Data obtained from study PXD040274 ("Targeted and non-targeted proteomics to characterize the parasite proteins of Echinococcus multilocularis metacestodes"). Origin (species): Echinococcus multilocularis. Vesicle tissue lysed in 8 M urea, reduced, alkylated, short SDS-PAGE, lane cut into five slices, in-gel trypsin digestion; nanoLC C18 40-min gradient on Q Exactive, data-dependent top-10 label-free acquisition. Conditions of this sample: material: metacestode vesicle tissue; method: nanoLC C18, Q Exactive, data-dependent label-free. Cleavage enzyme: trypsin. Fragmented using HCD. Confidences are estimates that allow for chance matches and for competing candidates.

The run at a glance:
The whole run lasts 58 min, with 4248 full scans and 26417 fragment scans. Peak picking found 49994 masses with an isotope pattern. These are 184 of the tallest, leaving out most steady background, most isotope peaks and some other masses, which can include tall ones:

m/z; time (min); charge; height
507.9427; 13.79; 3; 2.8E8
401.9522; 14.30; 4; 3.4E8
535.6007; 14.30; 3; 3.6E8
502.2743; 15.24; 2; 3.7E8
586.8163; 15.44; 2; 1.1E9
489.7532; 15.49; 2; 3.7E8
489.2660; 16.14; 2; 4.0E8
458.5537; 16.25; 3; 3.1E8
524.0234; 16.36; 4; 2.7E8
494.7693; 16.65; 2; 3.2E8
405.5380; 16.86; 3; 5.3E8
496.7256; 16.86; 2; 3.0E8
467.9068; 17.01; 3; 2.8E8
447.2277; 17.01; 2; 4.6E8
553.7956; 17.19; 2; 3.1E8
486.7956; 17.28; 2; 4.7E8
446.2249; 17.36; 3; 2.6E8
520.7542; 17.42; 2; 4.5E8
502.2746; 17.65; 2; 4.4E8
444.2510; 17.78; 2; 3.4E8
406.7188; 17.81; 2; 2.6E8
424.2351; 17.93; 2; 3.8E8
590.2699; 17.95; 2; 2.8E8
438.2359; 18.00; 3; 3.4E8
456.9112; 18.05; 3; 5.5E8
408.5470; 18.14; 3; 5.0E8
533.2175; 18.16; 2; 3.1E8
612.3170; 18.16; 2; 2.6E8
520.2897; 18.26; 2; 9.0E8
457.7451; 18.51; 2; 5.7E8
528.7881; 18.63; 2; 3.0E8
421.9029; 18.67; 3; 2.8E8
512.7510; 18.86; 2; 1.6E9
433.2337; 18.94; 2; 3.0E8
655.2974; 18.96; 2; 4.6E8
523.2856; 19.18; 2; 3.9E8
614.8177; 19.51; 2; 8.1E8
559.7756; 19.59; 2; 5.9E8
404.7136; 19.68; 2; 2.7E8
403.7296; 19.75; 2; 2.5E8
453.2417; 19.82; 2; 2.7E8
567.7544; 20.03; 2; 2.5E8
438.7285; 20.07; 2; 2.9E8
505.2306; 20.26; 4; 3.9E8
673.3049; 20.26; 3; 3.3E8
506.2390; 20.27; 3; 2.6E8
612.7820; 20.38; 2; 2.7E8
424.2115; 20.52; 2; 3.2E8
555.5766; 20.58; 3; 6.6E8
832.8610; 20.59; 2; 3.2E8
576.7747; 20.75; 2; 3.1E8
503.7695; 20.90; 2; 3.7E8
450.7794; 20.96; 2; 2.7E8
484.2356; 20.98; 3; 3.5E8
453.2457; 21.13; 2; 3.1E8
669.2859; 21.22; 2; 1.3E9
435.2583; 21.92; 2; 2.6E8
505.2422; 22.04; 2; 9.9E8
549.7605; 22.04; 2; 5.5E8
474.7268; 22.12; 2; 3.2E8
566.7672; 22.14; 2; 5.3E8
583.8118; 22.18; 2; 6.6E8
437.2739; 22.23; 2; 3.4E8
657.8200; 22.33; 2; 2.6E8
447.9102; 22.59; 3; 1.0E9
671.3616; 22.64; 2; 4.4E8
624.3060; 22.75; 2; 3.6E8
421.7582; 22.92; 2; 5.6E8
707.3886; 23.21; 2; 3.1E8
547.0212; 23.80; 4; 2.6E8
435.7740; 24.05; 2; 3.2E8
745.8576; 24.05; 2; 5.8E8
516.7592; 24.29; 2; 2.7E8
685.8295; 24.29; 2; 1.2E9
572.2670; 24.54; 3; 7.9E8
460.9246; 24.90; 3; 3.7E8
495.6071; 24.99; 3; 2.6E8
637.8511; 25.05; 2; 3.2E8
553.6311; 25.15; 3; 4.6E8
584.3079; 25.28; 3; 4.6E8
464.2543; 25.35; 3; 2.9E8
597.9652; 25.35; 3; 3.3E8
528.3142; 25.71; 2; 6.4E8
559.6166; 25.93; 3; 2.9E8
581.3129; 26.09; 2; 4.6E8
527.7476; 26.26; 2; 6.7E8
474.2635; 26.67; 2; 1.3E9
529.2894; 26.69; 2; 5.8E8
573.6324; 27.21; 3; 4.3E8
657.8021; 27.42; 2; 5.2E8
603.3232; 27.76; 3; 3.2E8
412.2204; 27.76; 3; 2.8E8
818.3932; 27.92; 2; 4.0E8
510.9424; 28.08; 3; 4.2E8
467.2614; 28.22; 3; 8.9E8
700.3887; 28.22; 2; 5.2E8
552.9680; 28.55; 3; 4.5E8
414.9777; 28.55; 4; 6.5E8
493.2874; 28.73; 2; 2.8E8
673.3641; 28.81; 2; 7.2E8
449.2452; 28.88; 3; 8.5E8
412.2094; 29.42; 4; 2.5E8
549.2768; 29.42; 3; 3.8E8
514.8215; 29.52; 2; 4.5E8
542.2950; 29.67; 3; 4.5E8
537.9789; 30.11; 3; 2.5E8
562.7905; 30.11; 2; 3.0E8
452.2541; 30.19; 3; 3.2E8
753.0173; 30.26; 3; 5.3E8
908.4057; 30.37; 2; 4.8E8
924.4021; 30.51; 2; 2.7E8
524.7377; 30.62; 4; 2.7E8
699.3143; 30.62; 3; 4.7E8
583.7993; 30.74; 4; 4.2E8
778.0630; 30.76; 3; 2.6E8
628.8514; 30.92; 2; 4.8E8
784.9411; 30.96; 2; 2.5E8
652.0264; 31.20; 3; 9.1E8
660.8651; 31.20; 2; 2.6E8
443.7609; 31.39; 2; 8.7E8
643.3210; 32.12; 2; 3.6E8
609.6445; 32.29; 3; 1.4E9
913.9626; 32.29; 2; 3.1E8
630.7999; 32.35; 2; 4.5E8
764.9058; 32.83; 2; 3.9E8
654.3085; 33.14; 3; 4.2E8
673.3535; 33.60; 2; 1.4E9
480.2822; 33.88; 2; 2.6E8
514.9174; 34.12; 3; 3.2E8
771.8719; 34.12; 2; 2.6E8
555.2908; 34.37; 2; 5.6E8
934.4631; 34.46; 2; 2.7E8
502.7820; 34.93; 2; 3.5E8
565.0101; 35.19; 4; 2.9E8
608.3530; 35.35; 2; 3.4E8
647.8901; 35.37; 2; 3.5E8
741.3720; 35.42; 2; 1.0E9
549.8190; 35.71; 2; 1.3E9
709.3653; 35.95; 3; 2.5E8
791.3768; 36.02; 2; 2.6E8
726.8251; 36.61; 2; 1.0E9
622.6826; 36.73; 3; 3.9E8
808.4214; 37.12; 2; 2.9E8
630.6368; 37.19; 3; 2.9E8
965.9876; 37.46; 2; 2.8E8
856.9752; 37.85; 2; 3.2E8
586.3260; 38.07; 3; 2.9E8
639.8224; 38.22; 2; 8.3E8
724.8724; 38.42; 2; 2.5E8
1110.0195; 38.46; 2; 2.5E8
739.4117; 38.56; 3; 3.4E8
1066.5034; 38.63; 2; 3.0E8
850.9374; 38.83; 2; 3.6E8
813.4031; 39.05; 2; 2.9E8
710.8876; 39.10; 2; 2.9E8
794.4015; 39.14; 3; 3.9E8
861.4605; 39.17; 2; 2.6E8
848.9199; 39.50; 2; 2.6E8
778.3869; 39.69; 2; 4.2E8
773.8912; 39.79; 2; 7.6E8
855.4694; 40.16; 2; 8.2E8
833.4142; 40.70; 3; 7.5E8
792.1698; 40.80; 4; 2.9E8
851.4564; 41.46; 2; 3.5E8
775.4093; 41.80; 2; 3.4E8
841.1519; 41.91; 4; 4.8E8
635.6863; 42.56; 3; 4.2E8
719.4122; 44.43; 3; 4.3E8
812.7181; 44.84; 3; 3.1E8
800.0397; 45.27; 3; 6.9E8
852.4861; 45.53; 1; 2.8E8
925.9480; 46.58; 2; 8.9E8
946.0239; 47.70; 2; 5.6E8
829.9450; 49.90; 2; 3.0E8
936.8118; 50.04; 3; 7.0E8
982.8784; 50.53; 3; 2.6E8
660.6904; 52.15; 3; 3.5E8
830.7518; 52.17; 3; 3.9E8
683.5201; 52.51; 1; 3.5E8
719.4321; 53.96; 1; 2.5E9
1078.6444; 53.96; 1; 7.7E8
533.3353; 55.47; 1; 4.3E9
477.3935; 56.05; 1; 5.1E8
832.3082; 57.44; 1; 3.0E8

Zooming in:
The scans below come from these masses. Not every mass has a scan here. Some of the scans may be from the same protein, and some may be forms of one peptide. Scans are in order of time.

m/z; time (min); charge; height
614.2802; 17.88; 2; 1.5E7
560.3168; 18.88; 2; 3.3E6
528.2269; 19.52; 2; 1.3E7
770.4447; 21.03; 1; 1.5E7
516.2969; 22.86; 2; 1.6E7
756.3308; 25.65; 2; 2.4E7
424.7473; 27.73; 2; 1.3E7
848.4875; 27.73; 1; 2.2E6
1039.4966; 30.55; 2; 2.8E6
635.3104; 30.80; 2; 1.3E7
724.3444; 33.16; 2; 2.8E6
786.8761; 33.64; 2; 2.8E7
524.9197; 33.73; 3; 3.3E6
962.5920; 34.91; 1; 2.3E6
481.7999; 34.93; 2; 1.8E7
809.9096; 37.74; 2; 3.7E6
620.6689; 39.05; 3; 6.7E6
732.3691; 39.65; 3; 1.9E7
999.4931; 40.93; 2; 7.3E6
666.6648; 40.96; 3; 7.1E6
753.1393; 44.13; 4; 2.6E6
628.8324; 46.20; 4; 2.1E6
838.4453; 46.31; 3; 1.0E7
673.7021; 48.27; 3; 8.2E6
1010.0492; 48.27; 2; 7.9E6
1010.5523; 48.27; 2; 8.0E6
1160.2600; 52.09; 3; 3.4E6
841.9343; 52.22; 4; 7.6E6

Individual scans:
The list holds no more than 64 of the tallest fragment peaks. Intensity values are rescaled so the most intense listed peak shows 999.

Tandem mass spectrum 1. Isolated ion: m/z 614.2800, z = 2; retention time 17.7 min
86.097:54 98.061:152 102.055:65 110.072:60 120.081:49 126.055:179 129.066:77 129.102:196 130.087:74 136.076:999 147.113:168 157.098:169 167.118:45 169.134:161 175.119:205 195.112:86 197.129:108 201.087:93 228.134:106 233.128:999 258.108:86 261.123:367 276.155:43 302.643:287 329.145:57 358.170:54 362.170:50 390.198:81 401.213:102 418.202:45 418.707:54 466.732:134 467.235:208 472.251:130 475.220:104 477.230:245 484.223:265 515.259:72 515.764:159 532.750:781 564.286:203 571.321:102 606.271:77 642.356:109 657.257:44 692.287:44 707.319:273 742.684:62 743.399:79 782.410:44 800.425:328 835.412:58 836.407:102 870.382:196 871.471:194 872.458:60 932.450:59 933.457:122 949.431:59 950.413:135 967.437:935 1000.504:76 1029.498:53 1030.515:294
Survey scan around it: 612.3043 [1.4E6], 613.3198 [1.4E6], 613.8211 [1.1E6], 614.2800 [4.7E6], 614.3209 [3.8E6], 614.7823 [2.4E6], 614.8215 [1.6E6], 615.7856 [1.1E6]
Peak assignments: 147.113 is y1; 276.155 is y2; 390.198 is y3; 477.230 is y4; 606.271 is y5; 707.319 is y6; 870.382 is y7; 967.437 is y8; 484.223 is y8^2; 532.750 is y9^2; 261.123 is b2; 129.102 is y1-H2O; 130.087 is y1-NH3; 949.431 is y8-H2O; 950.413 is y8-NH3; 475.220 is y8-H2O^2; 233.128 is a2; 167.118 is int PP-CO; 195.112 is int PP; 362.170 is int PYT; 692.287 is int PYTESN; 102.055 is Imm-E; 136.076 is Imm-Y
Likeliest peptide: YPPYTESNEK
Match probability: 0.99
Probable second peptide in the scan: VGAEAGTAVAPER (2+), giving 157.098 is b2; 175.119 is y1; 228.134 is b3; 401.213 is y3; 472.251 is y4; 571.321 is y5; 642.356 is y6; 743.399 is y7; 800.425 is y8; 1000.504 is y10

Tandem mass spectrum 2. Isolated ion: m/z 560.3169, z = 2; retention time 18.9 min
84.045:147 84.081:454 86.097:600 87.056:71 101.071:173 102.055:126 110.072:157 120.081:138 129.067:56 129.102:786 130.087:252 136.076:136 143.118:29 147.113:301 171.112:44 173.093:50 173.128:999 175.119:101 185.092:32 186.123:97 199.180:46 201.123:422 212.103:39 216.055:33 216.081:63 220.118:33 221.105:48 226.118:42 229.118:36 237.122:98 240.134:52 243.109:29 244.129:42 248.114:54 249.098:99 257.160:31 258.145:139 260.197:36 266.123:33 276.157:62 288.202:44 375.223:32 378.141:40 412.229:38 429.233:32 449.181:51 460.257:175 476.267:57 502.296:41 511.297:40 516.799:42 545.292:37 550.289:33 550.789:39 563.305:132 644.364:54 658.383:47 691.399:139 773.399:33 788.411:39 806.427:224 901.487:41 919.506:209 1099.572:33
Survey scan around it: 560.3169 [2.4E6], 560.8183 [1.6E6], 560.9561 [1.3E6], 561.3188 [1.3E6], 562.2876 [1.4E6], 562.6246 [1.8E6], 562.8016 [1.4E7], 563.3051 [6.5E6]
Peak assignments: 147.113 is y1; 276.157 is y2; 375.223 is y3; 476.267 is y4; 563.305 is y5; 691.399 is y6; 806.427 is y7; 919.506 is y8; 460.257 is y8^2; 516.799 is y9^2; 201.123 is b2; 429.233 is b4; 644.364 is b6; 129.102 is y1-H2O; 130.087 is y1-NH3; 258.145 is y2-H2O; 545.292 is y5-H2O; 788.411 is y7-H2O; 901.487 is y8-H2O; 173.128 is a2; 229.118 is int LD; 244.129 is int DK; 84.045 is Imm-E-H2O; 84.081 is Imm-K-NH3; 86.097 is Imm-L/I; 102.055 is Imm-E
Likeliest peptide: SLLDKSTVEK
Match probability: 0.99

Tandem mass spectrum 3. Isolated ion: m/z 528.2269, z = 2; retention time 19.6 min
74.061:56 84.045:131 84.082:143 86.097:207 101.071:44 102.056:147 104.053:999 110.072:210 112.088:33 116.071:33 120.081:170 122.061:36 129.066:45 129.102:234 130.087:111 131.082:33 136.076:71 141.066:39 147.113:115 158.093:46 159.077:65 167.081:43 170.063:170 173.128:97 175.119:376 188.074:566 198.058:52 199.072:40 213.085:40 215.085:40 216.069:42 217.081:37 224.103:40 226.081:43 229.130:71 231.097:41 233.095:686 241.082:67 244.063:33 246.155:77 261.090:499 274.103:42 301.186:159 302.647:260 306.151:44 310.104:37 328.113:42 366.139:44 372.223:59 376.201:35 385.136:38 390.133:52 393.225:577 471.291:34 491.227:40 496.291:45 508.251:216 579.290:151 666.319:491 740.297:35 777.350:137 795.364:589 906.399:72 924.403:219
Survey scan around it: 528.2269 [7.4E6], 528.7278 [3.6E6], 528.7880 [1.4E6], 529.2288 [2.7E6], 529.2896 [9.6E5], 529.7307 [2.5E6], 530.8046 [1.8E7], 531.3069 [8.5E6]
Peak assignments: 175.119 is y1; 246.155 is y2; 393.225 is y3; 508.251 is y4; 579.290 is y5; 666.319 is y6; 795.364 is y7; 924.403 is y8; 261.090 is b2; 390.133 is b3; 158.093 is y1-NH3; 229.130 is y2-NH3; 376.201 is y3-NH3; 491.227 is y4-NH3; 777.350 is y7-H2O; 906.399 is y8-H2O; 233.095 is a2; 131.082 is int SA-CO; 141.066 is int SA-H2O; 159.077 is int SA; 199.072 is int ES-H2O; 217.081 is int ES; 274.103 is int SAD; 84.045 is Imm-E-H2O; 102.056 is Imm-E; 104.053 is Imm-M; 112.088 is Imm-R-NH3; 120.081 is Imm-F
Likeliest peptide: MEESADFAR
Match probability: 0.99

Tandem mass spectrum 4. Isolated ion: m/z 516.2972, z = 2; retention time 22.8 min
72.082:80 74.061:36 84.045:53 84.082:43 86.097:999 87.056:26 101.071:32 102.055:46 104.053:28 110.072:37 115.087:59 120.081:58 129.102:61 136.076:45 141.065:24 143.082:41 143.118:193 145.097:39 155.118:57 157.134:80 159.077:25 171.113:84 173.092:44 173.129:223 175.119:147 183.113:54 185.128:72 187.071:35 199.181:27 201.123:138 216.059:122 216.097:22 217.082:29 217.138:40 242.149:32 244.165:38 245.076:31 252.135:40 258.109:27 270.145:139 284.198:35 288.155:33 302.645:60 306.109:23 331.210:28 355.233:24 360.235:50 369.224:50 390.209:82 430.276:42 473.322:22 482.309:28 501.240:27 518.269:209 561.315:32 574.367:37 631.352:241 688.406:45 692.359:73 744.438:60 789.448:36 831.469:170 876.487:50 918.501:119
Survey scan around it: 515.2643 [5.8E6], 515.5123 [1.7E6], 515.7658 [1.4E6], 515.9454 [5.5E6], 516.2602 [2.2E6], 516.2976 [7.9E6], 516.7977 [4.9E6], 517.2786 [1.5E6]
Peak assignments: 175.119 is y1; 390.209 is y3; 518.269 is y4; 631.352 is y5; 744.438 is y6; 831.469 is y7; 918.501 is y8; 201.123 is b2; 288.155 is b3; 501.240 is y4-NH3; 183.113 is b2-H2O; 270.145 is b3-H2O; 173.129 is a2; 216.097 is int NT; 242.149 is int LQ; 74.061 is Imm-T; 84.045 is Imm-Q-NH3; 86.097 is Imm-L/I; 87.056 is Imm-N; 101.071 is Imm-Q
Likeliest peptide: LSSLLQNTR
Match probability: 0.99
Probable second peptide in the scan: GLLAADESTNTIGKR (3+), giving 171.113 is b2; 284.198 is b3; 355.233 is b4; 360.235 is y3; 473.322 is y4; 574.367 is y5; 688.406 is y6; 876.487 is y8

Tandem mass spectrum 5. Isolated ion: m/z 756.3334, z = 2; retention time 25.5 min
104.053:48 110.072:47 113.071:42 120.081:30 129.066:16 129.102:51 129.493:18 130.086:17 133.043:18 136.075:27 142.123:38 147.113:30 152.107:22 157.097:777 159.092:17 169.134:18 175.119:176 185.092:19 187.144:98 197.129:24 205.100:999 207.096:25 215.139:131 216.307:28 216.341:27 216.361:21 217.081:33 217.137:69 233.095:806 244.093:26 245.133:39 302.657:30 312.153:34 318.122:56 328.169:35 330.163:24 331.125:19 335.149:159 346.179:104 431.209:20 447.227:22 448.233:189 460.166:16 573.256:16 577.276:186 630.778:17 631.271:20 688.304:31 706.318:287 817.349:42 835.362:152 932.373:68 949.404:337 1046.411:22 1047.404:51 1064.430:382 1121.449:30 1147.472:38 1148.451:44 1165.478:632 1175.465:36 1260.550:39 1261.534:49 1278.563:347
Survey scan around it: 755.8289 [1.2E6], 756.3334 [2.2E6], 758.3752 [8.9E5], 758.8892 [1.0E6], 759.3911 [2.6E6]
Peak assignments: 175.119 is y1; 335.149 is y2; 448.233 is y3; 577.276 is y4; 706.318 is y5; 835.362 is y6; 949.404 is y7; 1064.430 is y8; 1165.478 is y9; 1278.563 is y10; 233.095 is b2; 346.179 is b3; 447.227 is b4; 318.122 is y2-NH3; 431.209 is y3-NH3; 688.304 is y5-H2O; 817.349 is y6-H2O; 932.373 is y7-NH3; 1047.404 is y8-NH3; 1147.472 is y9-H2O; 1148.451 is y9-NH3; 1260.550 is y10-H2O; 1261.534 is y10-NH3; 630.778 is y10-H2O^2; 631.271 is y10-NH3^2; 328.169 is b3-H2O; 205.100 is a2; 187.144 is int LT-CO; 197.129 is int LT-H2O; 215.139 is int LT; 217.081 is int TD; 217.137 is int ML-CO; 244.093 is int NE; 245.133 is int ML; 312.153 is int LTD-H2O; 330.163 is int LTD; 331.125 is int TDN; 460.166 is int TDNE; 104.053 is Imm-M; 133.043 is Imm-C(cam)
Likeliest peptide: TMLTDNEEELC(+57.02)R isolated at M+1
Match probability: 0.99

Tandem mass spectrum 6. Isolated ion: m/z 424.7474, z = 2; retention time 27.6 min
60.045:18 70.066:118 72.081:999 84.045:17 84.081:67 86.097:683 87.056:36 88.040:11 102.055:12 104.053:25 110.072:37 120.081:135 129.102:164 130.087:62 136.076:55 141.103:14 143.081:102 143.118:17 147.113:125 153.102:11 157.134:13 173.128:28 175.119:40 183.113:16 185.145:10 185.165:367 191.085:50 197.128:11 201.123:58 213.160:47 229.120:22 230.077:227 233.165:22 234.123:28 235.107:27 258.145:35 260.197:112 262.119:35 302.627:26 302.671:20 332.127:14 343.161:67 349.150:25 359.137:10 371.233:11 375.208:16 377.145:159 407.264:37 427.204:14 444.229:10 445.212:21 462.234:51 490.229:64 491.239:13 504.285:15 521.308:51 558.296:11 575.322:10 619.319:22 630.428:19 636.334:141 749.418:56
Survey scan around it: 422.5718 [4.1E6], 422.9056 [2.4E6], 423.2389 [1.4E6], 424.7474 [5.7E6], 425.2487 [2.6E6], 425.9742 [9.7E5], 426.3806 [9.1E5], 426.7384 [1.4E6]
Peak assignments: 147.113 is y1; 260.197 is y2; 407.264 is y3; 521.308 is y4; 636.334 is y5; 749.418 is y6; 213.160 is b2; 129.102 is y1-H2O; 130.087 is y1-NH3; 504.285 is y4-NH3; 185.165 is a2; 201.123 is int LD-CO; 229.120 is int LD; 230.077 is int DN; 234.123 is int NF-CO; 262.119 is int NF; 343.161 is int LDN; 377.145 is int DNF; 490.229 is int LDNF; 72.081 is Imm-V; 84.081 is Imm-K-NH3; 86.097 is Imm-L/I; 87.056 is Imm-N; 88.040 is Imm-D; 120.081 is Imm-F
Likeliest peptide: VLDNFIK
Match probability: 0.99

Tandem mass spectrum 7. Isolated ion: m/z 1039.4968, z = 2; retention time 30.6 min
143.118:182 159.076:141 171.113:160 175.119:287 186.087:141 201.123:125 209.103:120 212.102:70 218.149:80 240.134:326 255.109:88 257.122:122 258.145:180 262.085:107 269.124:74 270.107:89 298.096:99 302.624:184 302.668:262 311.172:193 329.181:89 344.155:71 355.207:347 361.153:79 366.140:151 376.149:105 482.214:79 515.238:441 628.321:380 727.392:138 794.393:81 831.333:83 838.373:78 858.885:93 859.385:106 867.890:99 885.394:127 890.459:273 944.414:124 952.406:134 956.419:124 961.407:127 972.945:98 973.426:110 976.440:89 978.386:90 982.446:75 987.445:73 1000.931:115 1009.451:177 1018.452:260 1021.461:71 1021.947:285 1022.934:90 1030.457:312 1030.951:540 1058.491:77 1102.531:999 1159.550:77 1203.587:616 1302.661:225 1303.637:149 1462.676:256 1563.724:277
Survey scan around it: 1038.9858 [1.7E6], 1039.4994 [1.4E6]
Peak assignments: 218.149 is y2; 355.207 is y3; 515.238 is y4; 628.321 is y5; 727.392 is y6; 890.459 is y7; 1102.531 is y9; 1203.587 is y10; 1302.661 is y11; 1462.676 is y12; 1563.724 is y13; 171.113 is b2; 258.145 is b3; 329.181 is b4; 201.123 is y2-NH3; 240.134 is b3-H2O; 311.172 is b4-H2O; 143.118 is a2; 159.076 is int SA; 186.087 is int GQ; 209.103 is int HA; 257.122 is int AGQ; 262.085 is int TC(+57.02); 298.096 is int C(+57.02)H; 344.155 is int SAGQ; 361.153 is int TC(+57.02)V; 376.149 is int PDY; 482.214 is int LC(+57.02)HA
Likeliest peptide: GLSAGQTC(+57.02)VTPDYVLC(+57.02)HAK isolated at M+1
Match probability: 0.98

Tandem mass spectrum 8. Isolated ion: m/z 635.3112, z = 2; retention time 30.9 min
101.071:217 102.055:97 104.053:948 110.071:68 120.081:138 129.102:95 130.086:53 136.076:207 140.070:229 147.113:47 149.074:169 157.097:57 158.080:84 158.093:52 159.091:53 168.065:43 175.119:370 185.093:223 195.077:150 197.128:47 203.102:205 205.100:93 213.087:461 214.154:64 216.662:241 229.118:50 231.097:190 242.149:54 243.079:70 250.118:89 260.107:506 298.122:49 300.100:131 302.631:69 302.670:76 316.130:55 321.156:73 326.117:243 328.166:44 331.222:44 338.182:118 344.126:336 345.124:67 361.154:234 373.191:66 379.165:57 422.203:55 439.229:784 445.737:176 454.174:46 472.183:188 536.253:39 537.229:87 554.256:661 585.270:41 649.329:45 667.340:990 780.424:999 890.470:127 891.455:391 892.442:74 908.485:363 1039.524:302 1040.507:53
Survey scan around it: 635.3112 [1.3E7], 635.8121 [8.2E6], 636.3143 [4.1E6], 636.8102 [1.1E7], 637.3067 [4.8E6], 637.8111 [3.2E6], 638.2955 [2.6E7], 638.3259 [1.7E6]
Peak assignments: 175.119 is y1; 338.182 is y2; 439.229 is y3; 554.256 is y4; 667.340 is y5; 780.424 is y6; 908.485 is y7; 1039.524 is y8; 231.097 is b2; 158.093 is y1-NH3; 321.156 is y2-NH3; 422.203 is y3-NH3; 537.229 is y4-NH3; 649.329 is y5-H2O; 890.470 is y7-H2O; 891.455 is y7-NH3; 445.737 is y7-H2O^2; 213.087 is b2-H2O; 344.126 is b3-H2O; 472.183 is b4-H2O; 585.270 is b5-H2O; 102.055 is a1; 203.102 is a2; 214.154 is int QL-CO; 229.118 is int LD; 242.149 is int QL; 260.107 is int MQ; 361.154 is int TMQ; 373.191 is int MQL; 101.071 is Imm-Q; 104.053 is Imm-M; 136.076 is Imm-Y
Likeliest peptide: ETMQLLDTYR
Match probability: 0.99

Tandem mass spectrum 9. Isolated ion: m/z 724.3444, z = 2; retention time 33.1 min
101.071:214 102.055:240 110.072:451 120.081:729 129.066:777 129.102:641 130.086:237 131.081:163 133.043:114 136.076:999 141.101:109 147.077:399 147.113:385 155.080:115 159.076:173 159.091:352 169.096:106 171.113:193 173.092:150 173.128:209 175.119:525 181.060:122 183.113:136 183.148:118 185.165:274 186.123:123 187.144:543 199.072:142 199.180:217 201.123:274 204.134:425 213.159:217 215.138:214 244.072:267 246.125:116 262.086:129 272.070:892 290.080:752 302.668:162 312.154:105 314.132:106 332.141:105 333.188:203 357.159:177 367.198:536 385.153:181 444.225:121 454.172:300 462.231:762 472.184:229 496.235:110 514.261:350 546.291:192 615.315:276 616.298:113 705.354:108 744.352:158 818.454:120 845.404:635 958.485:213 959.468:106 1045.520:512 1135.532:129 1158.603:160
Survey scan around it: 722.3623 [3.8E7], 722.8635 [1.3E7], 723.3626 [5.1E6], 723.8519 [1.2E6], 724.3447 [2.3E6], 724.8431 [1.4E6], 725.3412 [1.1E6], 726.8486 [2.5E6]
Peak assignments: 147.113 is y1; 204.134 is y2; 367.198 is y3; 514.261 is y4; 615.315 is y5; 744.352 is y6; 845.404 is y7; 958.485 is y8; 1045.520 is y9; 1158.603 is y10; 290.080 is b2; 129.102 is y1-H2O; 130.086 is y1-NH3; 186.123 is y2-H2O; 272.070 is b2-H2O; 385.153 is b3-H2O; 472.184 is b4-H2O; 102.055 is a1; 262.086 is a2; 173.128 is int IS-CO; 183.113 is int IS-H2O; 187.144 is int IT-CO; 201.123 is int IS; 215.138 is int IT; 120.081 is Imm-F; 133.043 is Imm-C(cam); 136.076 is Imm-Y
Likeliest peptide: EC(+57.02)ISITETFYGK
Match probability: 0.99

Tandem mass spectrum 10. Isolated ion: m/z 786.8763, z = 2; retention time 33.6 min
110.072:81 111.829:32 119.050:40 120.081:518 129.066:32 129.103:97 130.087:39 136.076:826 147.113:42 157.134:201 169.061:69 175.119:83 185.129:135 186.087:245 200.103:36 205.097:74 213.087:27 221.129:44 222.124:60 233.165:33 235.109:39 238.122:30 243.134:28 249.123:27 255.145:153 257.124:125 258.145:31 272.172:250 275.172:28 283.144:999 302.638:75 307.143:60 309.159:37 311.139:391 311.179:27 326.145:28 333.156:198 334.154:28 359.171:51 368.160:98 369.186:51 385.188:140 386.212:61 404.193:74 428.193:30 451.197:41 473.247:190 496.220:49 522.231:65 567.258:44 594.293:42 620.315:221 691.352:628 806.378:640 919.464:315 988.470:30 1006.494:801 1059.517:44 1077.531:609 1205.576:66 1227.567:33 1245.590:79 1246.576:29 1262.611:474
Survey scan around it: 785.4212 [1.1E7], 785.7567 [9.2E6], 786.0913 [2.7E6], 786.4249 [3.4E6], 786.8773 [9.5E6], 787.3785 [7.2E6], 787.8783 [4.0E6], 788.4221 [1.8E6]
Peak assignments: 175.119 is y1; 272.172 is y2; 386.212 is y3; 473.247 is y4; 620.315 is y5; 691.352 is y6; 806.378 is y7; 919.464 is y8; 1006.494 is y9; 1077.531 is y10; 1262.611 is y12; 311.139 is b2; 368.160 is b3; 496.220 is b4; 567.258 is b5; 255.145 is y2-NH3; 369.186 is y3-NH3; 1059.517 is y10-H2O; 594.293 is y11-H2O^2; 1245.590 is y12-NH3; 283.144 is a2; 186.087 is int GQ; 200.103 is int QA; 205.097 is int FG; 235.109 is int FS; 257.124 is int GQA; 333.156 is int FGQ; 404.193 is int FGQA; 120.081 is Imm-F; 136.076 is Imm-Y
Likeliest peptide: YFGQASIDAFSNPR
Match probability: 0.99

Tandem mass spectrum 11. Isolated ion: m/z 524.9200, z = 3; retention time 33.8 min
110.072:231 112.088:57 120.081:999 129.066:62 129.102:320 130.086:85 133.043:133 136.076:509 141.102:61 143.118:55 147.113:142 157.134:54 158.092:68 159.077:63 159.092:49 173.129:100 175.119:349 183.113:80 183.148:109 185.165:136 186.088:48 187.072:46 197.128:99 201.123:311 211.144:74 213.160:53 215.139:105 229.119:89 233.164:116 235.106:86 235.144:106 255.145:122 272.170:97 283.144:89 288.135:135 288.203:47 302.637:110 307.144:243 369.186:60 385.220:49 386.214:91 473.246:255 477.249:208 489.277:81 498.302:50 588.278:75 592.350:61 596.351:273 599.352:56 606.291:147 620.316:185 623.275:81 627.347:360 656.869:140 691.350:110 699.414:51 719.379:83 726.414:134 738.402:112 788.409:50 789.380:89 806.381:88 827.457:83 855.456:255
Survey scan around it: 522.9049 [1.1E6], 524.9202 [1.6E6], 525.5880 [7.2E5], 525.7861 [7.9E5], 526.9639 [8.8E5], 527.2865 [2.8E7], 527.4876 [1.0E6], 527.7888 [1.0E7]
Same neutral mass as scan 10, in a different charge state and at about the same time. Recurring here: scan 10's y1, y2, y3, y4, y5, y6 and y7.
Peak assignments: 175.119 is y1; 272.170 is y2; 386.214 is y3; 473.246 is y4; 620.316 is y5; 691.350 is y6; 806.381 is y7; 158.092 is y1-NH3; 255.145 is y2-NH3; 369.186 is y3-NH3; 283.144 is a2; 112.088 is Imm-R-NH3; 120.081 is Imm-F; 136.076 is Imm-Y
Likeliest peptide: YFGQASIDAFSNPR
Match probability: 0.99
Probable second peptide in the scan: IRDLEVEIEGLC(+57.02)K (3+), giving 147.113 is y1; 307.144 is y2; 385.220 is b3; 477.249 is y4; 498.302 is b4; 606.291 is y5; 627.347 is b5; 719.379 is y6; 726.414 is b6; 855.456 is b7

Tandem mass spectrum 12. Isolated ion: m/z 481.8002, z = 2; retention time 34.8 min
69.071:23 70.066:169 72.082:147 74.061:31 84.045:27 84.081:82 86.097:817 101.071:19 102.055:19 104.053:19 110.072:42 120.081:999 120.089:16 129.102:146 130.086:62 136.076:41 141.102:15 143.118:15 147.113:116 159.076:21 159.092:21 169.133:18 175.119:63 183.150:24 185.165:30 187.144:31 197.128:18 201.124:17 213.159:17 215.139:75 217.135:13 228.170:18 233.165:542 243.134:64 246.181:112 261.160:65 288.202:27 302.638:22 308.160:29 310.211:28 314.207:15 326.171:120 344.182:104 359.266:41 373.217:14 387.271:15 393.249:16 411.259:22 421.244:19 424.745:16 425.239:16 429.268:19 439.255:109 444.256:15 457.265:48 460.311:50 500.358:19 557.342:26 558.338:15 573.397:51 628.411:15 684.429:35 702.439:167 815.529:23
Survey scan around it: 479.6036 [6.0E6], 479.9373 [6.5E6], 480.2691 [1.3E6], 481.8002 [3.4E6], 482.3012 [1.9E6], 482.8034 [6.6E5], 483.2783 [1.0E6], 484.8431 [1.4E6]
Peak assignments: 147.113 is y1; 246.181 is y2; 359.266 is y3; 460.311 is y4; 573.397 is y5; 702.439 is y6; 815.529 is y7; 261.160 is b2; 129.102 is y1-H2O; 130.086 is y1-NH3; 228.170 is y2-H2O; 684.429 is y6-H2O; 233.165 is a2; 185.165 is int IV-CO; 187.144 is int LT-CO; 197.128 is int LT-H2O; 213.159 is int IV; 215.139 is int LT; 243.134 is int IE; 314.207 is int TIV; 326.171 is int ELT-H2O; 344.182 is int ELT; 457.265 is int IELT; 72.082 is Imm-V; 74.061 is Imm-T; 84.045 is Imm-E-H2O; 84.081 is Imm-K-NH3; 86.097 is Imm-L/I; 102.055 is Imm-E; 120.081 is Imm-F
Likeliest peptide: FIELTIVK
Match probability: 0.99

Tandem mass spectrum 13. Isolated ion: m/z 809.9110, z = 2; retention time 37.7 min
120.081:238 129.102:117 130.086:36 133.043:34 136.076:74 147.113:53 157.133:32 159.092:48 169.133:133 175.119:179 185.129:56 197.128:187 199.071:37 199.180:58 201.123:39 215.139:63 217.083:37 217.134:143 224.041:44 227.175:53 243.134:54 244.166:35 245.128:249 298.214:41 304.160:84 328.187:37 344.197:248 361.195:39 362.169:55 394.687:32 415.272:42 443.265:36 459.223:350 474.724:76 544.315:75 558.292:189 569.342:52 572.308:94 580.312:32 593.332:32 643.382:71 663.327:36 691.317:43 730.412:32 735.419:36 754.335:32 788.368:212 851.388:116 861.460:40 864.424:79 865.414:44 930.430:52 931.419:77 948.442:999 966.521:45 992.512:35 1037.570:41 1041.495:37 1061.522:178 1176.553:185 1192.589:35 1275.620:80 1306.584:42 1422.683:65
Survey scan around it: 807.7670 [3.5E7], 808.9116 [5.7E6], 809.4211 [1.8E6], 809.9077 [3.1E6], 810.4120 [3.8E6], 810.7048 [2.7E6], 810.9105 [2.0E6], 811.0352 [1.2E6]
Peak assignments: 175.119 is y1; 304.160 is y2; 754.335 is y6; 851.388 is y7; 948.442 is y8; 474.724 is y8^2; 1061.522 is y9; 1176.553 is y10; 1275.620 is y11; 1422.683 is y12; 197.128 is b2; 344.197 is b3; 443.265 is b4; 558.292 is b5; 930.430 is y8-H2O; 931.419 is y8-NH3; 169.133 is a2; 415.272 is a4; 217.134 is int PF-CO; 245.128 is int PF; 328.187 is int VDI; 362.169 is int FVD; 459.223 is int PFVD; 572.308 is int PFVDI; 120.081 is Imm-F
Likeliest peptide: VPFVDIPPSSFEER
Match probability: 0.99

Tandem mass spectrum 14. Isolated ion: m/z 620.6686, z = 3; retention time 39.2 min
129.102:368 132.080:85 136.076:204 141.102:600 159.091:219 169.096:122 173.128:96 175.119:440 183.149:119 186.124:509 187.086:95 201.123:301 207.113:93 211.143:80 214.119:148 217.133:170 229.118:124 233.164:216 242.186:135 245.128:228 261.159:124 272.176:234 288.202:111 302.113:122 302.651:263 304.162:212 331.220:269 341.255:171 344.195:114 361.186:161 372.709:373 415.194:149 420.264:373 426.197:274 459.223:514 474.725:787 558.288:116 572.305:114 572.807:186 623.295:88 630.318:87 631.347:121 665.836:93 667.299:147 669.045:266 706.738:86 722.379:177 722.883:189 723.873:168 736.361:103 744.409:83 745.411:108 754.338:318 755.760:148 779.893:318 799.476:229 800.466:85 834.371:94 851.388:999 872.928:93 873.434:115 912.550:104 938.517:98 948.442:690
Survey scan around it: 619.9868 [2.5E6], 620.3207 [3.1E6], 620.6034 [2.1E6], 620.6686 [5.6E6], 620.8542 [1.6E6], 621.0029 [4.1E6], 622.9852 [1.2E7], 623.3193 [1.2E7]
Compared with scan 13, the neutral mass is about 241.18 Da heavier. Recurring here: scan 13's y1, y2, y6, y7, y8 and y8^2. Shifted by that mass: scan 13's b5 to 799.476 (b7 here).
Peak assignments: 175.119 is y1; 304.162 is y2; 667.299 is y5; 754.338 is y6; 851.388 is y7; 426.197 is y7^2; 948.442 is y8; 474.725 is y8^2; 242.186 is b2; 341.255 is b3; 799.476 is b7; 912.550 is b8; 415.194 is y3-H2O; 834.371 is y7-NH3; 211.143 is b4-NH3^2; 344.195 is int VPF; 459.223 is int PFVD; 572.305 is int PFVDI
Likeliest peptide: LKVPFVDIPPSSFEER
Match probability: 0.99

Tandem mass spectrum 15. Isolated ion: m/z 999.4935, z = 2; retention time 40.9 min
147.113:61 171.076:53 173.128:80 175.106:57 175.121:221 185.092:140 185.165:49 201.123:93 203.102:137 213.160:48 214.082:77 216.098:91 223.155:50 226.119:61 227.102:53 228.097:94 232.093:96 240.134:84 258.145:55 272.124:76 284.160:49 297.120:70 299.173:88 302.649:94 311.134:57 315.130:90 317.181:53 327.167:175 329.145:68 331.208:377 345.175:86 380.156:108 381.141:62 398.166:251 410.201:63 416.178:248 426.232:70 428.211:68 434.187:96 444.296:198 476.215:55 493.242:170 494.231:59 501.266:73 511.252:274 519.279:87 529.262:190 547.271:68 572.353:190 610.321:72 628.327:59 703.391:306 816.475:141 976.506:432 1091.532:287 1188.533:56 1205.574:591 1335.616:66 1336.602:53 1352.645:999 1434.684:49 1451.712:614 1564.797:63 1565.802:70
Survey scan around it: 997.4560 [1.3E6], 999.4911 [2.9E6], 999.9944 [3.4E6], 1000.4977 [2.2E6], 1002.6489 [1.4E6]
Peak assignments: 175.121 is y1; 331.208 is y3; 444.296 is y4; 572.353 is y5; 703.391 is y6; 816.475 is y7; 976.506 is y8; 1091.532 is y9; 1205.574 is y10; 1352.645 is y11; 1451.712 is y12; 1564.797 is y13; 203.102 is b2; 434.187 is b5; 547.271 is b6; 1335.616 is y11-NH3; 1434.684 is y12-NH3; 185.092 is b2-H2O; 272.124 is b3-H2O; 329.145 is b4-H2O; 416.178 is b5-H2O; 529.262 is b6-H2O; 628.327 is b7-H2O; 175.106 is a2; 519.279 is a6; 173.128 is int SI-CO; 185.165 is int IV-CO; 201.123 is int SI; 213.160 is int IV; 214.082 is int SGS-H2O; 232.093 is int SGS; 240.134 is int GSI-H2O; 258.145 is int GSI; 299.173 is int QLG; 345.175 is int SGSI; 476.215 is int VFND; 1565.802 is y13 13C
Likeliest peptide: TTSGSIVFNDC(+57.02)IMQLGVR
Match probability: 0.99

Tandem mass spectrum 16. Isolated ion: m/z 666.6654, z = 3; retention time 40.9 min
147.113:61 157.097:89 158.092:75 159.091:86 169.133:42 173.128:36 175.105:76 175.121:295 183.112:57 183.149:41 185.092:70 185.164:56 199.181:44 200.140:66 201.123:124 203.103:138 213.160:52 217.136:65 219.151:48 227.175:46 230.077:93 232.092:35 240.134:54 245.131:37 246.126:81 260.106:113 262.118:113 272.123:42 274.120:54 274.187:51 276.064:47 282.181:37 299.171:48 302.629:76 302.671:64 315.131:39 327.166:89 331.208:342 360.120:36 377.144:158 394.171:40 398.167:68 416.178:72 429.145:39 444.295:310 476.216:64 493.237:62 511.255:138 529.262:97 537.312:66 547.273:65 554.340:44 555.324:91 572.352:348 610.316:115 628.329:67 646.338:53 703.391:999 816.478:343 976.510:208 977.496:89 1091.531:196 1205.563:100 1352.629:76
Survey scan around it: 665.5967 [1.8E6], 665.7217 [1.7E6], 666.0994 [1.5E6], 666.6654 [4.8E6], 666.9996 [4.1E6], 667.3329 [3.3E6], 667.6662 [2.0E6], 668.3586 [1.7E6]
Same neutral mass as scan 15, in a different charge state and at about the same time. Recurring here: scan 15's y4, y5, y6, y7, y8, y9, y10 and y11.
Peak assignments: 175.121 is y1; 274.187 is y2; 331.208 is y3; 444.295 is y4; 572.352 is y5; 703.391 is y6; 816.478 is y7; 976.510 is y8; 1091.531 is y9; 1205.563 is y10; 1352.629 is y11; 203.103 is b2; 547.273 is b6; 646.338 is b7; 158.092 is y1-NH3; 555.324 is y5-NH3; 185.092 is b2-H2O; 272.123 is b3-H2O; 416.178 is b5-H2O; 529.262 is b6-H2O; 628.329 is b7-H2O; 175.105 is a2; 157.097 is int GV; 173.128 is int SI-CO; 183.112 is int SI-H2O; 185.164 is int IV-CO; 201.123 is int SI; 213.160 is int IV; 217.136 is int IM-CO; 230.077 is int ND; 232.092 is int SGS; 245.131 is int IM; 246.126 is int C(+57.02)I-CO; 260.106 is int MQ; 262.118 is int FN; 274.120 is int C(+57.02)I; 276.064 is int DC(+57.02); 299.171 is int QLG; 377.144 is int FND; 476.216 is int VFND
Likeliest peptide: TTSGSIVFNDC(+57.02)IMQLGVR
Match probability: 0.99

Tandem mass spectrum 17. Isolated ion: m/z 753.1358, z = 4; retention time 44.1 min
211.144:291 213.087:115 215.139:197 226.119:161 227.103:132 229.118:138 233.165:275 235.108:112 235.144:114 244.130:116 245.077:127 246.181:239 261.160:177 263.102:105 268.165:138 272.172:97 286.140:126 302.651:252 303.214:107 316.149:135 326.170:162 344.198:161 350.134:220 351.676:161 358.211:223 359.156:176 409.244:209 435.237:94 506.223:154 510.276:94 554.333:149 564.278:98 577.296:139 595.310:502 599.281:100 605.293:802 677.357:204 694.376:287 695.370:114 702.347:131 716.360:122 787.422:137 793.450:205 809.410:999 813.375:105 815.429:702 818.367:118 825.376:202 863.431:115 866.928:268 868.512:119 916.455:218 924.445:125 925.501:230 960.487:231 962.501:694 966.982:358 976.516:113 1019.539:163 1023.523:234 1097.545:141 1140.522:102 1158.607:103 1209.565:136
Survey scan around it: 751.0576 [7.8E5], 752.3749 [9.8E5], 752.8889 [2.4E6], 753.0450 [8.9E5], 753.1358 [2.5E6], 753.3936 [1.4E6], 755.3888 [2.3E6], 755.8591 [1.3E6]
Peak assignments: 246.181 is y2; 409.244 is y3; 595.310 is y5; 694.376 is y6; 793.450 is y7; 1019.539 is y9; 510.276 is y9^2; 809.410 is y14^2; 866.928 is y15^2; 916.455 is y16^2; 966.982 is y17^2; 1023.523 is y18^2; 244.130 is b2; 359.156 is b3; 506.223 is b4; 605.293 is b5; 702.347 is b6; 351.676 is b6^2; 815.429 is b7; 962.501 is b8; 577.296 is y5-H2O; 677.357 is y6-NH3; 226.119 is b2-H2O; 227.103 is b2-NH3; 1158.607 is b10-H2O; 211.144 is int PI; 213.087 is int DP; 215.139 is int IT; 229.118 is int EV; 233.165 is int IF-CO; 235.108 is int DF-CO; 261.160 is int IF; 263.102 is int DF; 286.140 is int VGE; 316.149 is int TVD; 326.170 is int PEV; 344.198 is int FVP; 350.134 is int GEY; 358.211 is int PIF; 599.281 is int PERDT
Likeliest peptide: DKDFVPIFITVDPERDTPEVVGEYVK isolated at M+2
Match probability: 0.99

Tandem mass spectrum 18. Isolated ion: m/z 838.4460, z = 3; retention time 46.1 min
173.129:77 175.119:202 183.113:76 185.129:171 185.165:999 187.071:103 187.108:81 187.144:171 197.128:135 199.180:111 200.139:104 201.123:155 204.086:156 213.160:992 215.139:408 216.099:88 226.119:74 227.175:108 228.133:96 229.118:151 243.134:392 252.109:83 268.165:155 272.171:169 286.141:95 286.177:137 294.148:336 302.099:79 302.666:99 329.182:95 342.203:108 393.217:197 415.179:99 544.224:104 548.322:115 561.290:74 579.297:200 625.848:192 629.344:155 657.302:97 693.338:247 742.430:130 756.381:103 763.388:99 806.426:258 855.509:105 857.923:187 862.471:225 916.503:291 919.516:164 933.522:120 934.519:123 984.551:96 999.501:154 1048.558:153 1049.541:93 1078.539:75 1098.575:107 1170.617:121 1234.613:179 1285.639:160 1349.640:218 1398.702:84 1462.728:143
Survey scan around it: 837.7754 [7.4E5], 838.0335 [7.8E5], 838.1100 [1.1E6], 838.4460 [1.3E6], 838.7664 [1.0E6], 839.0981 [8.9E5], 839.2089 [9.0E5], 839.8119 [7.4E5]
Peak assignments: 175.119 is y1; 272.171 is y2; 548.322 is y4; 862.471 is y7; 933.522 is y8; 1234.613 is y10; 1349.640 is y11; 1462.728 is y12; 857.923 is y14^2; 1078.539 is y18^2; 243.134 is b2; 934.519 is b8; 916.503 is y8-NH3; 215.139 is a2; 329.182 is int ITN
Likeliest peptide: LEITNLIHN(+0.98)LDDWAGEKYIPR isolated at M+2
Match probability: 0.50
Lower-ranked matches: LEITNLIHNLDDWAGEKYIPR isolated at M+3 (0.35); LEITN(+0.98)LIHNLDDWAGEKYIPR isolated at M+2 (0.05)
Either deamidation, or the instrument picked a heavier isotope.

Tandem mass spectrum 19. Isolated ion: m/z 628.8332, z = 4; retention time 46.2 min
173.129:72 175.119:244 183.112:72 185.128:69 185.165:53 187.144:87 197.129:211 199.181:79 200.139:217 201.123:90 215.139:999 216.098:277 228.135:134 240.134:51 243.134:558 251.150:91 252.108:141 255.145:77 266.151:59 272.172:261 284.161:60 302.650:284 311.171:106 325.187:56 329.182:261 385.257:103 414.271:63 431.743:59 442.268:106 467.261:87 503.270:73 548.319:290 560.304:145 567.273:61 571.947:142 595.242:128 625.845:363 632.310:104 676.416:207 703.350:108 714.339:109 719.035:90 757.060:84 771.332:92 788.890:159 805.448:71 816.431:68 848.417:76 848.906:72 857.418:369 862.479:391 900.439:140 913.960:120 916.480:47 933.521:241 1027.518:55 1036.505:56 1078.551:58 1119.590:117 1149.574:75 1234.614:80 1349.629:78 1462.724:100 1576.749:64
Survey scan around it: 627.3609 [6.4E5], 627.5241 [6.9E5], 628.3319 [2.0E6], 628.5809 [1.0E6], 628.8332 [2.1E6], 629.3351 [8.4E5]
Peak assignments: 175.119 is y1; 272.172 is y2; 385.257 is y3; 548.319 is y4; 676.416 is y5; 805.448 is y6; 862.479 is y7; 431.743 is y7^2; 933.521 is y8; 467.261 is y8^2; 1119.590 is y9; 560.304 is y9^2; 1234.614 is y10; 1349.629 is y11; 1462.724 is y12; 1576.749 is y13; 788.890 is y13^2; 857.418 is y14^2; 571.947 is y14^3; 913.960 is y15^2; 1027.518 is y17^2; 719.035 is y18^3; 243.134 is b2; 255.145 is y2-NH3; 266.151 is y4-NH3^2; 916.480 is y8-NH3; 848.417 is y14-H2O^2; 848.906 is y14-NH3^2; 215.139 is a2; 200.139 is int NL-CO; 216.098 is int TN; 228.135 is int NL; 251.150 is int IH; 252.108 is int HN; 311.171 is int ITN-H2O; 329.182 is int ITN; 442.268 is int ITNL
Likeliest peptide: LEITNLIHNLDDWAGEKYIPR isolated at M+2
Match probability: 0.99

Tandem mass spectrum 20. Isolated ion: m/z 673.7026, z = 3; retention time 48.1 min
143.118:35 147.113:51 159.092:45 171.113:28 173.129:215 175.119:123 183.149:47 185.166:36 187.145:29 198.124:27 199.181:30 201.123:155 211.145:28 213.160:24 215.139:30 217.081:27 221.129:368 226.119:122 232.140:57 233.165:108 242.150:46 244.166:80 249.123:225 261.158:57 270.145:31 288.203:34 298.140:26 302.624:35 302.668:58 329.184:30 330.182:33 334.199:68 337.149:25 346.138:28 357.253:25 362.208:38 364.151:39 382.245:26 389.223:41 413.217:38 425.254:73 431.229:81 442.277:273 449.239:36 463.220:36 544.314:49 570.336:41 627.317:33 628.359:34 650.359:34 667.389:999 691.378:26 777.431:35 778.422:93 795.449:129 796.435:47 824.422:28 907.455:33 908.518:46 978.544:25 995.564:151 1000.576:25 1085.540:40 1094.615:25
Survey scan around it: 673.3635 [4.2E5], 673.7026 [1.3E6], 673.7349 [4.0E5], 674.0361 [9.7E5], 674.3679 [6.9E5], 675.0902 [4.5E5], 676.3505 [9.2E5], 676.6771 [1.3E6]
Peak assignments: 175.119 is y1; 232.140 is y2; 442.277 is y4; 570.336 is y5; 667.389 is y6; 334.199 is y6^2; 795.449 is y7; 995.564 is y9; 249.123 is b2; 362.208 is b3; 449.239 is b4; 824.422 is b7; 425.254 is y4-NH3; 650.359 is y6-NH3; 778.422 is y7-NH3; 978.544 is y9-NH3; 431.229 is b4-H2O; 544.314 is b5-H2O; 691.378 is b6-H2O; 907.455 is b8-H2O; 221.129 is a2; 143.118 is int LG-CO; 171.113 is int LG; 173.129 is int LS-CO; 183.149 is int PL-CO; 198.124 is int QP-CO; 201.123 is int LS; 211.145 is int PL; 217.081 is int DT; 226.119 is int QP; 233.165 is int FL-CO; 242.150 is int IQ; 261.158 is int FL; 329.184 is int SIQ; 346.138 is int FDT-H2O; 364.151 is int FDT; 463.220 is int SLFD
Likeliest peptide: TFLSLFDTVSIQPQPLGR
Match probability: 0.99

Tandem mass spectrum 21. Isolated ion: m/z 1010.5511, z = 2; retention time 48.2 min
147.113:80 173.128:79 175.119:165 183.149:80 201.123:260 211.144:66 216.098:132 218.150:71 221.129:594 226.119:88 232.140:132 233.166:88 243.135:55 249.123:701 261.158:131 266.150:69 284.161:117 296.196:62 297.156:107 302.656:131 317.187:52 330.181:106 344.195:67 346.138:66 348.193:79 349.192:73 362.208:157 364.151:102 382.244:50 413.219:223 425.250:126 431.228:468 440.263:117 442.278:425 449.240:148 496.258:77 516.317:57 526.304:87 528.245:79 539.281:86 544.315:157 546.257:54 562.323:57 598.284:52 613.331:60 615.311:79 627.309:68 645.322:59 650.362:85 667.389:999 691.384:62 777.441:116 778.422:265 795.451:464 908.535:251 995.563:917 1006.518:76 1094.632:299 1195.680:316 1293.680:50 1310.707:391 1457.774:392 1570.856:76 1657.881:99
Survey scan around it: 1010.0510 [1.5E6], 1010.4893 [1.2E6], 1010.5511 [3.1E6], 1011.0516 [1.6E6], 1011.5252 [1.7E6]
Peak assignments: 175.119 is y1; 232.140 is y2; 442.278 is y4; 667.389 is y6; 795.451 is y7; 908.535 is y8; 995.563 is y9; 1094.632 is y10; 1195.680 is y11; 1310.707 is y12; 1457.774 is y13; 1570.856 is y14; 1657.881 is y15; 249.123 is b2; 362.208 is b3; 449.240 is b4; 562.323 is b5; 425.250 is y4-NH3; 650.362 is y6-NH3; 778.422 is y7-NH3; 1293.680 is y12-NH3; 344.195 is b3-H2O; 431.228 is b4-H2O; 544.315 is b5-H2O; 691.384 is b6-H2O; 1006.518 is b9-H2O; 221.129 is a2; 173.128 is int LS-CO; 183.149 is int PL-CO; 201.123 is int LS; 211.144 is int PL; 226.119 is int QP; 233.166 is int FL-CO; 261.158 is int FL; 330.181 is int FLS-H2O; 346.138 is int FDT-H2O; 348.193 is int FLS; 364.151 is int FDT
Likeliest peptide: TFLSLFDTVSIQPQPLGR isolated at M+1
Match probability: 0.99

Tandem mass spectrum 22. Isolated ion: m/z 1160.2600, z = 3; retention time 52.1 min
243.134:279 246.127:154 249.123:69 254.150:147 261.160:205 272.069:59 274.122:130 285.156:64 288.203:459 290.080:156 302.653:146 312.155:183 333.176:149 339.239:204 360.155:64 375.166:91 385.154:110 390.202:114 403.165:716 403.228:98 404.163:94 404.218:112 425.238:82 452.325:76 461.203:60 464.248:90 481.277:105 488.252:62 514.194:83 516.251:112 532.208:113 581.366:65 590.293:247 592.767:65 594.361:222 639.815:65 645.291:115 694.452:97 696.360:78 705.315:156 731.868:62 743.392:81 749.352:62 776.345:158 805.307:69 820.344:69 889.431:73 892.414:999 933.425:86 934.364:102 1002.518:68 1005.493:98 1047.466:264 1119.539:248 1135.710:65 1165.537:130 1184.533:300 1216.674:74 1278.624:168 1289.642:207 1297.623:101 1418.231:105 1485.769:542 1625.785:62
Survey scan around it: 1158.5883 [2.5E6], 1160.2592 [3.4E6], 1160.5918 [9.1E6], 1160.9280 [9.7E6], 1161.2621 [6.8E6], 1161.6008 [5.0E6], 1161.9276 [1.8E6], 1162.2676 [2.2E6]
Peak assignments: 333.176 is y3; 404.218 is y4; 590.293 is y5; 705.315 is y6; 820.344 is y7; 933.425 is y8; 1184.533 is y10; 592.767 is y10^2; 1297.623 is y11; 1625.785 is y14; 243.134 is b2; 403.165 is b3; 516.251 is b4; 645.291 is b5; 805.307 is b6; 934.364 is b7; 1047.466 is b8; 1216.674 is b20^2; 385.154 is b3-H2O; 375.166 is a3; 488.252 is a4; 339.239 is int PLK; 452.325 is int LPLK; 532.208 is int EC(+57.02)LE; 581.366 is int PLKLE; 694.452 is int PLKLEI
Likeliest peptide: LEC(+57.02)LEC(+57.02)EILPLKLEITNLIHNLDDWAGEK
Match probability: 0.99

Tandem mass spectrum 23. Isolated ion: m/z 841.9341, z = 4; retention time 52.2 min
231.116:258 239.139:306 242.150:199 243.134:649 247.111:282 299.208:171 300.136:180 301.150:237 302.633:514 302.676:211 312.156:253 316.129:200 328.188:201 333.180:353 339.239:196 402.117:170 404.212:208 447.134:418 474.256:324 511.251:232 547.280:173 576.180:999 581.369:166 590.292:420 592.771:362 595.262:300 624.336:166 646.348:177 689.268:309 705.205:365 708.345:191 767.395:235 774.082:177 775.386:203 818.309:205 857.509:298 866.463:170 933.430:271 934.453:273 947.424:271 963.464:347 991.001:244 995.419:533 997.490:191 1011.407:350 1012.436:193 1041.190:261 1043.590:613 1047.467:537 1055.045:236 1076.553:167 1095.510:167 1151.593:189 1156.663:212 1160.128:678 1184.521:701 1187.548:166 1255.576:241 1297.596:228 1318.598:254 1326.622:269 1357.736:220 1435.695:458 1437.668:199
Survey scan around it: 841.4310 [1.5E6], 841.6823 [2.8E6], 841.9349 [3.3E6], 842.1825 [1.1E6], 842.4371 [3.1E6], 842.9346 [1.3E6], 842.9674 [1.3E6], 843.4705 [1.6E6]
Relative to scan 22, this peptide measures about 114.05 Da lighter. The peaks in common include that scan's b2, y3, y4, y5, y8, y10, y10^2 and y11.
Peak assignments: 333.180 is y3; 404.212 is y4; 590.292 is y5; 933.430 is y8; 1047.467 is y9; 1184.521 is y10; 592.771 is y10^2; 1297.596 is y11; 934.453 is y16^2; 991.001 is y17^2; 1055.045 is y18^2; 1160.128 is y20^2; 243.134 is b2; 1151.593 is y20-NH3^2; 339.239 is int PLK
Likeliest peptide: LECLECEILPLKLEITNLIHNLDDWAGEK
Match probability: 0.90

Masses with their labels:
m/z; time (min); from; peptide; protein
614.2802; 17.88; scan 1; YPPYTESNEK; Aldehyde dehydrogenase (A0A068Y8L2)
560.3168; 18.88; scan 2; SLLDKSTVEK; Aldehyde dehydrogenase (A0A068Y8L2)
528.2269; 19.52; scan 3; MEESADFAR; Aldehyde dehydrogenase (A0A068Y8L2)
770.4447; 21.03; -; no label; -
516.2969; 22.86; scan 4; LSSLLQNTR; Aldehyde dehydrogenase (A0A068Y8L2)
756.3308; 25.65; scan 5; TMLTDNEEELC(+57.02)R isolated at M+1; Aldehyde dehydrogenase (A0A068Y8L2)
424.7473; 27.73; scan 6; VLDNFIK; Aldehyde dehydrogenase (A0A068Y8L2)
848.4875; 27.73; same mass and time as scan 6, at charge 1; VLDNFIK; Aldehyde dehydrogenase (A0A068Y8L2)
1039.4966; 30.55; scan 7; GLSAGQTC(+57.02)VTPDYVLC(+57.02)HAK isolated at M+1; Aldehyde dehydrogenase (A0A068Y8L2)
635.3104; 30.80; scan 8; ETMQLLDTYR; Aldehyde dehydrogenase (A0A068Y8L2)
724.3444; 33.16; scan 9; EC(+57.02)ISITETFYGK; Aldehyde dehydrogenase (A0A068Y8L2)
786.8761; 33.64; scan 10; YFGQASIDAFSNPR; Aldehyde dehydrogenase (A0A068Y8L2)
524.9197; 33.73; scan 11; YFGQASIDAFSNPR; Aldehyde dehydrogenase (A0A068Y8L2)
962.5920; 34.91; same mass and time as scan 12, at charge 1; FIELTIVK; Aldehyde dehydrogenase (A0A068Y8L2)
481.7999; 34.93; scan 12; FIELTIVK; Aldehyde dehydrogenase (A0A068Y8L2)
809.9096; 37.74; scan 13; VPFVDIPPSSFEER; Aldehyde dehydrogenase (A0A068Y8L2)
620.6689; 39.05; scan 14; LKVPFVDIPPSSFEER; Aldehyde dehydrogenase (A0A068Y8L2)
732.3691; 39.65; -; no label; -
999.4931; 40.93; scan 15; TTSGSIVFNDC(+57.02)IMQLGVR; Aldehyde dehydrogenase (A0A068Y8L2)
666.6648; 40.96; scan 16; TTSGSIVFNDC(+57.02)IMQLGVR; Aldehyde dehydrogenase (A0A068Y8L2)
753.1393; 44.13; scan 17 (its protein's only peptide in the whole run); DKDFVPIFITVDPERDTPEVVGEYVK isolated at M+2; SCO cytochrome oxidase deficient protein 1 (A0A087W1E7) (rests on one peptide)
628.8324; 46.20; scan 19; LEITNLIHNLDDWAGEKYIPR isolated at M+2; Aldehyde dehydrogenase (A0A068Y8L2)
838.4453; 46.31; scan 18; LEITNLIHN(+0.98)LDDWAGEKYIPR isolated at M+2 (uncertain); Aldehyde dehydrogenase (A0A068Y8L2)
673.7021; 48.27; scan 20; TFLSLFDTVSIQPQPLGR; Aldehyde dehydrogenase (A0A068Y8L2)
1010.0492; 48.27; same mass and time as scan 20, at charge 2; TFLSLFDTVSIQPQPLGR; Aldehyde dehydrogenase (A0A068Y8L2)
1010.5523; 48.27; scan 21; TFLSLFDTVSIQPQPLGR isolated at M+1; Aldehyde dehydrogenase (A0A068Y8L2)
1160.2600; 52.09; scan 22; LEC(+57.02)LEC(+57.02)EILPLKLEITNLIHNLDDWAGEK; Aldehyde dehydrogenase (A0A068Y8L2)
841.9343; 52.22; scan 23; LECLECEILPLKLEITNLIHNLDDWAGEK; Aldehyde dehydrogenase (A0A068Y8L2)

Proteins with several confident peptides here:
- Scans 1, 2, 3, 4, 5, 6, 7, 8, 9, 10, 11, 12, 13, 14, 15, 16, 18, 19, 20, 21, 22 and 23: 17 peptides of Aldehyde dehydrogenase (A0A068Y8L2). These scans cover residues 7-22, 31-42, 53-103, 168-177, 234-271, 273-281, 291-299, 314-321, 380-397, 412-435 and 442-451 of its 467 residues.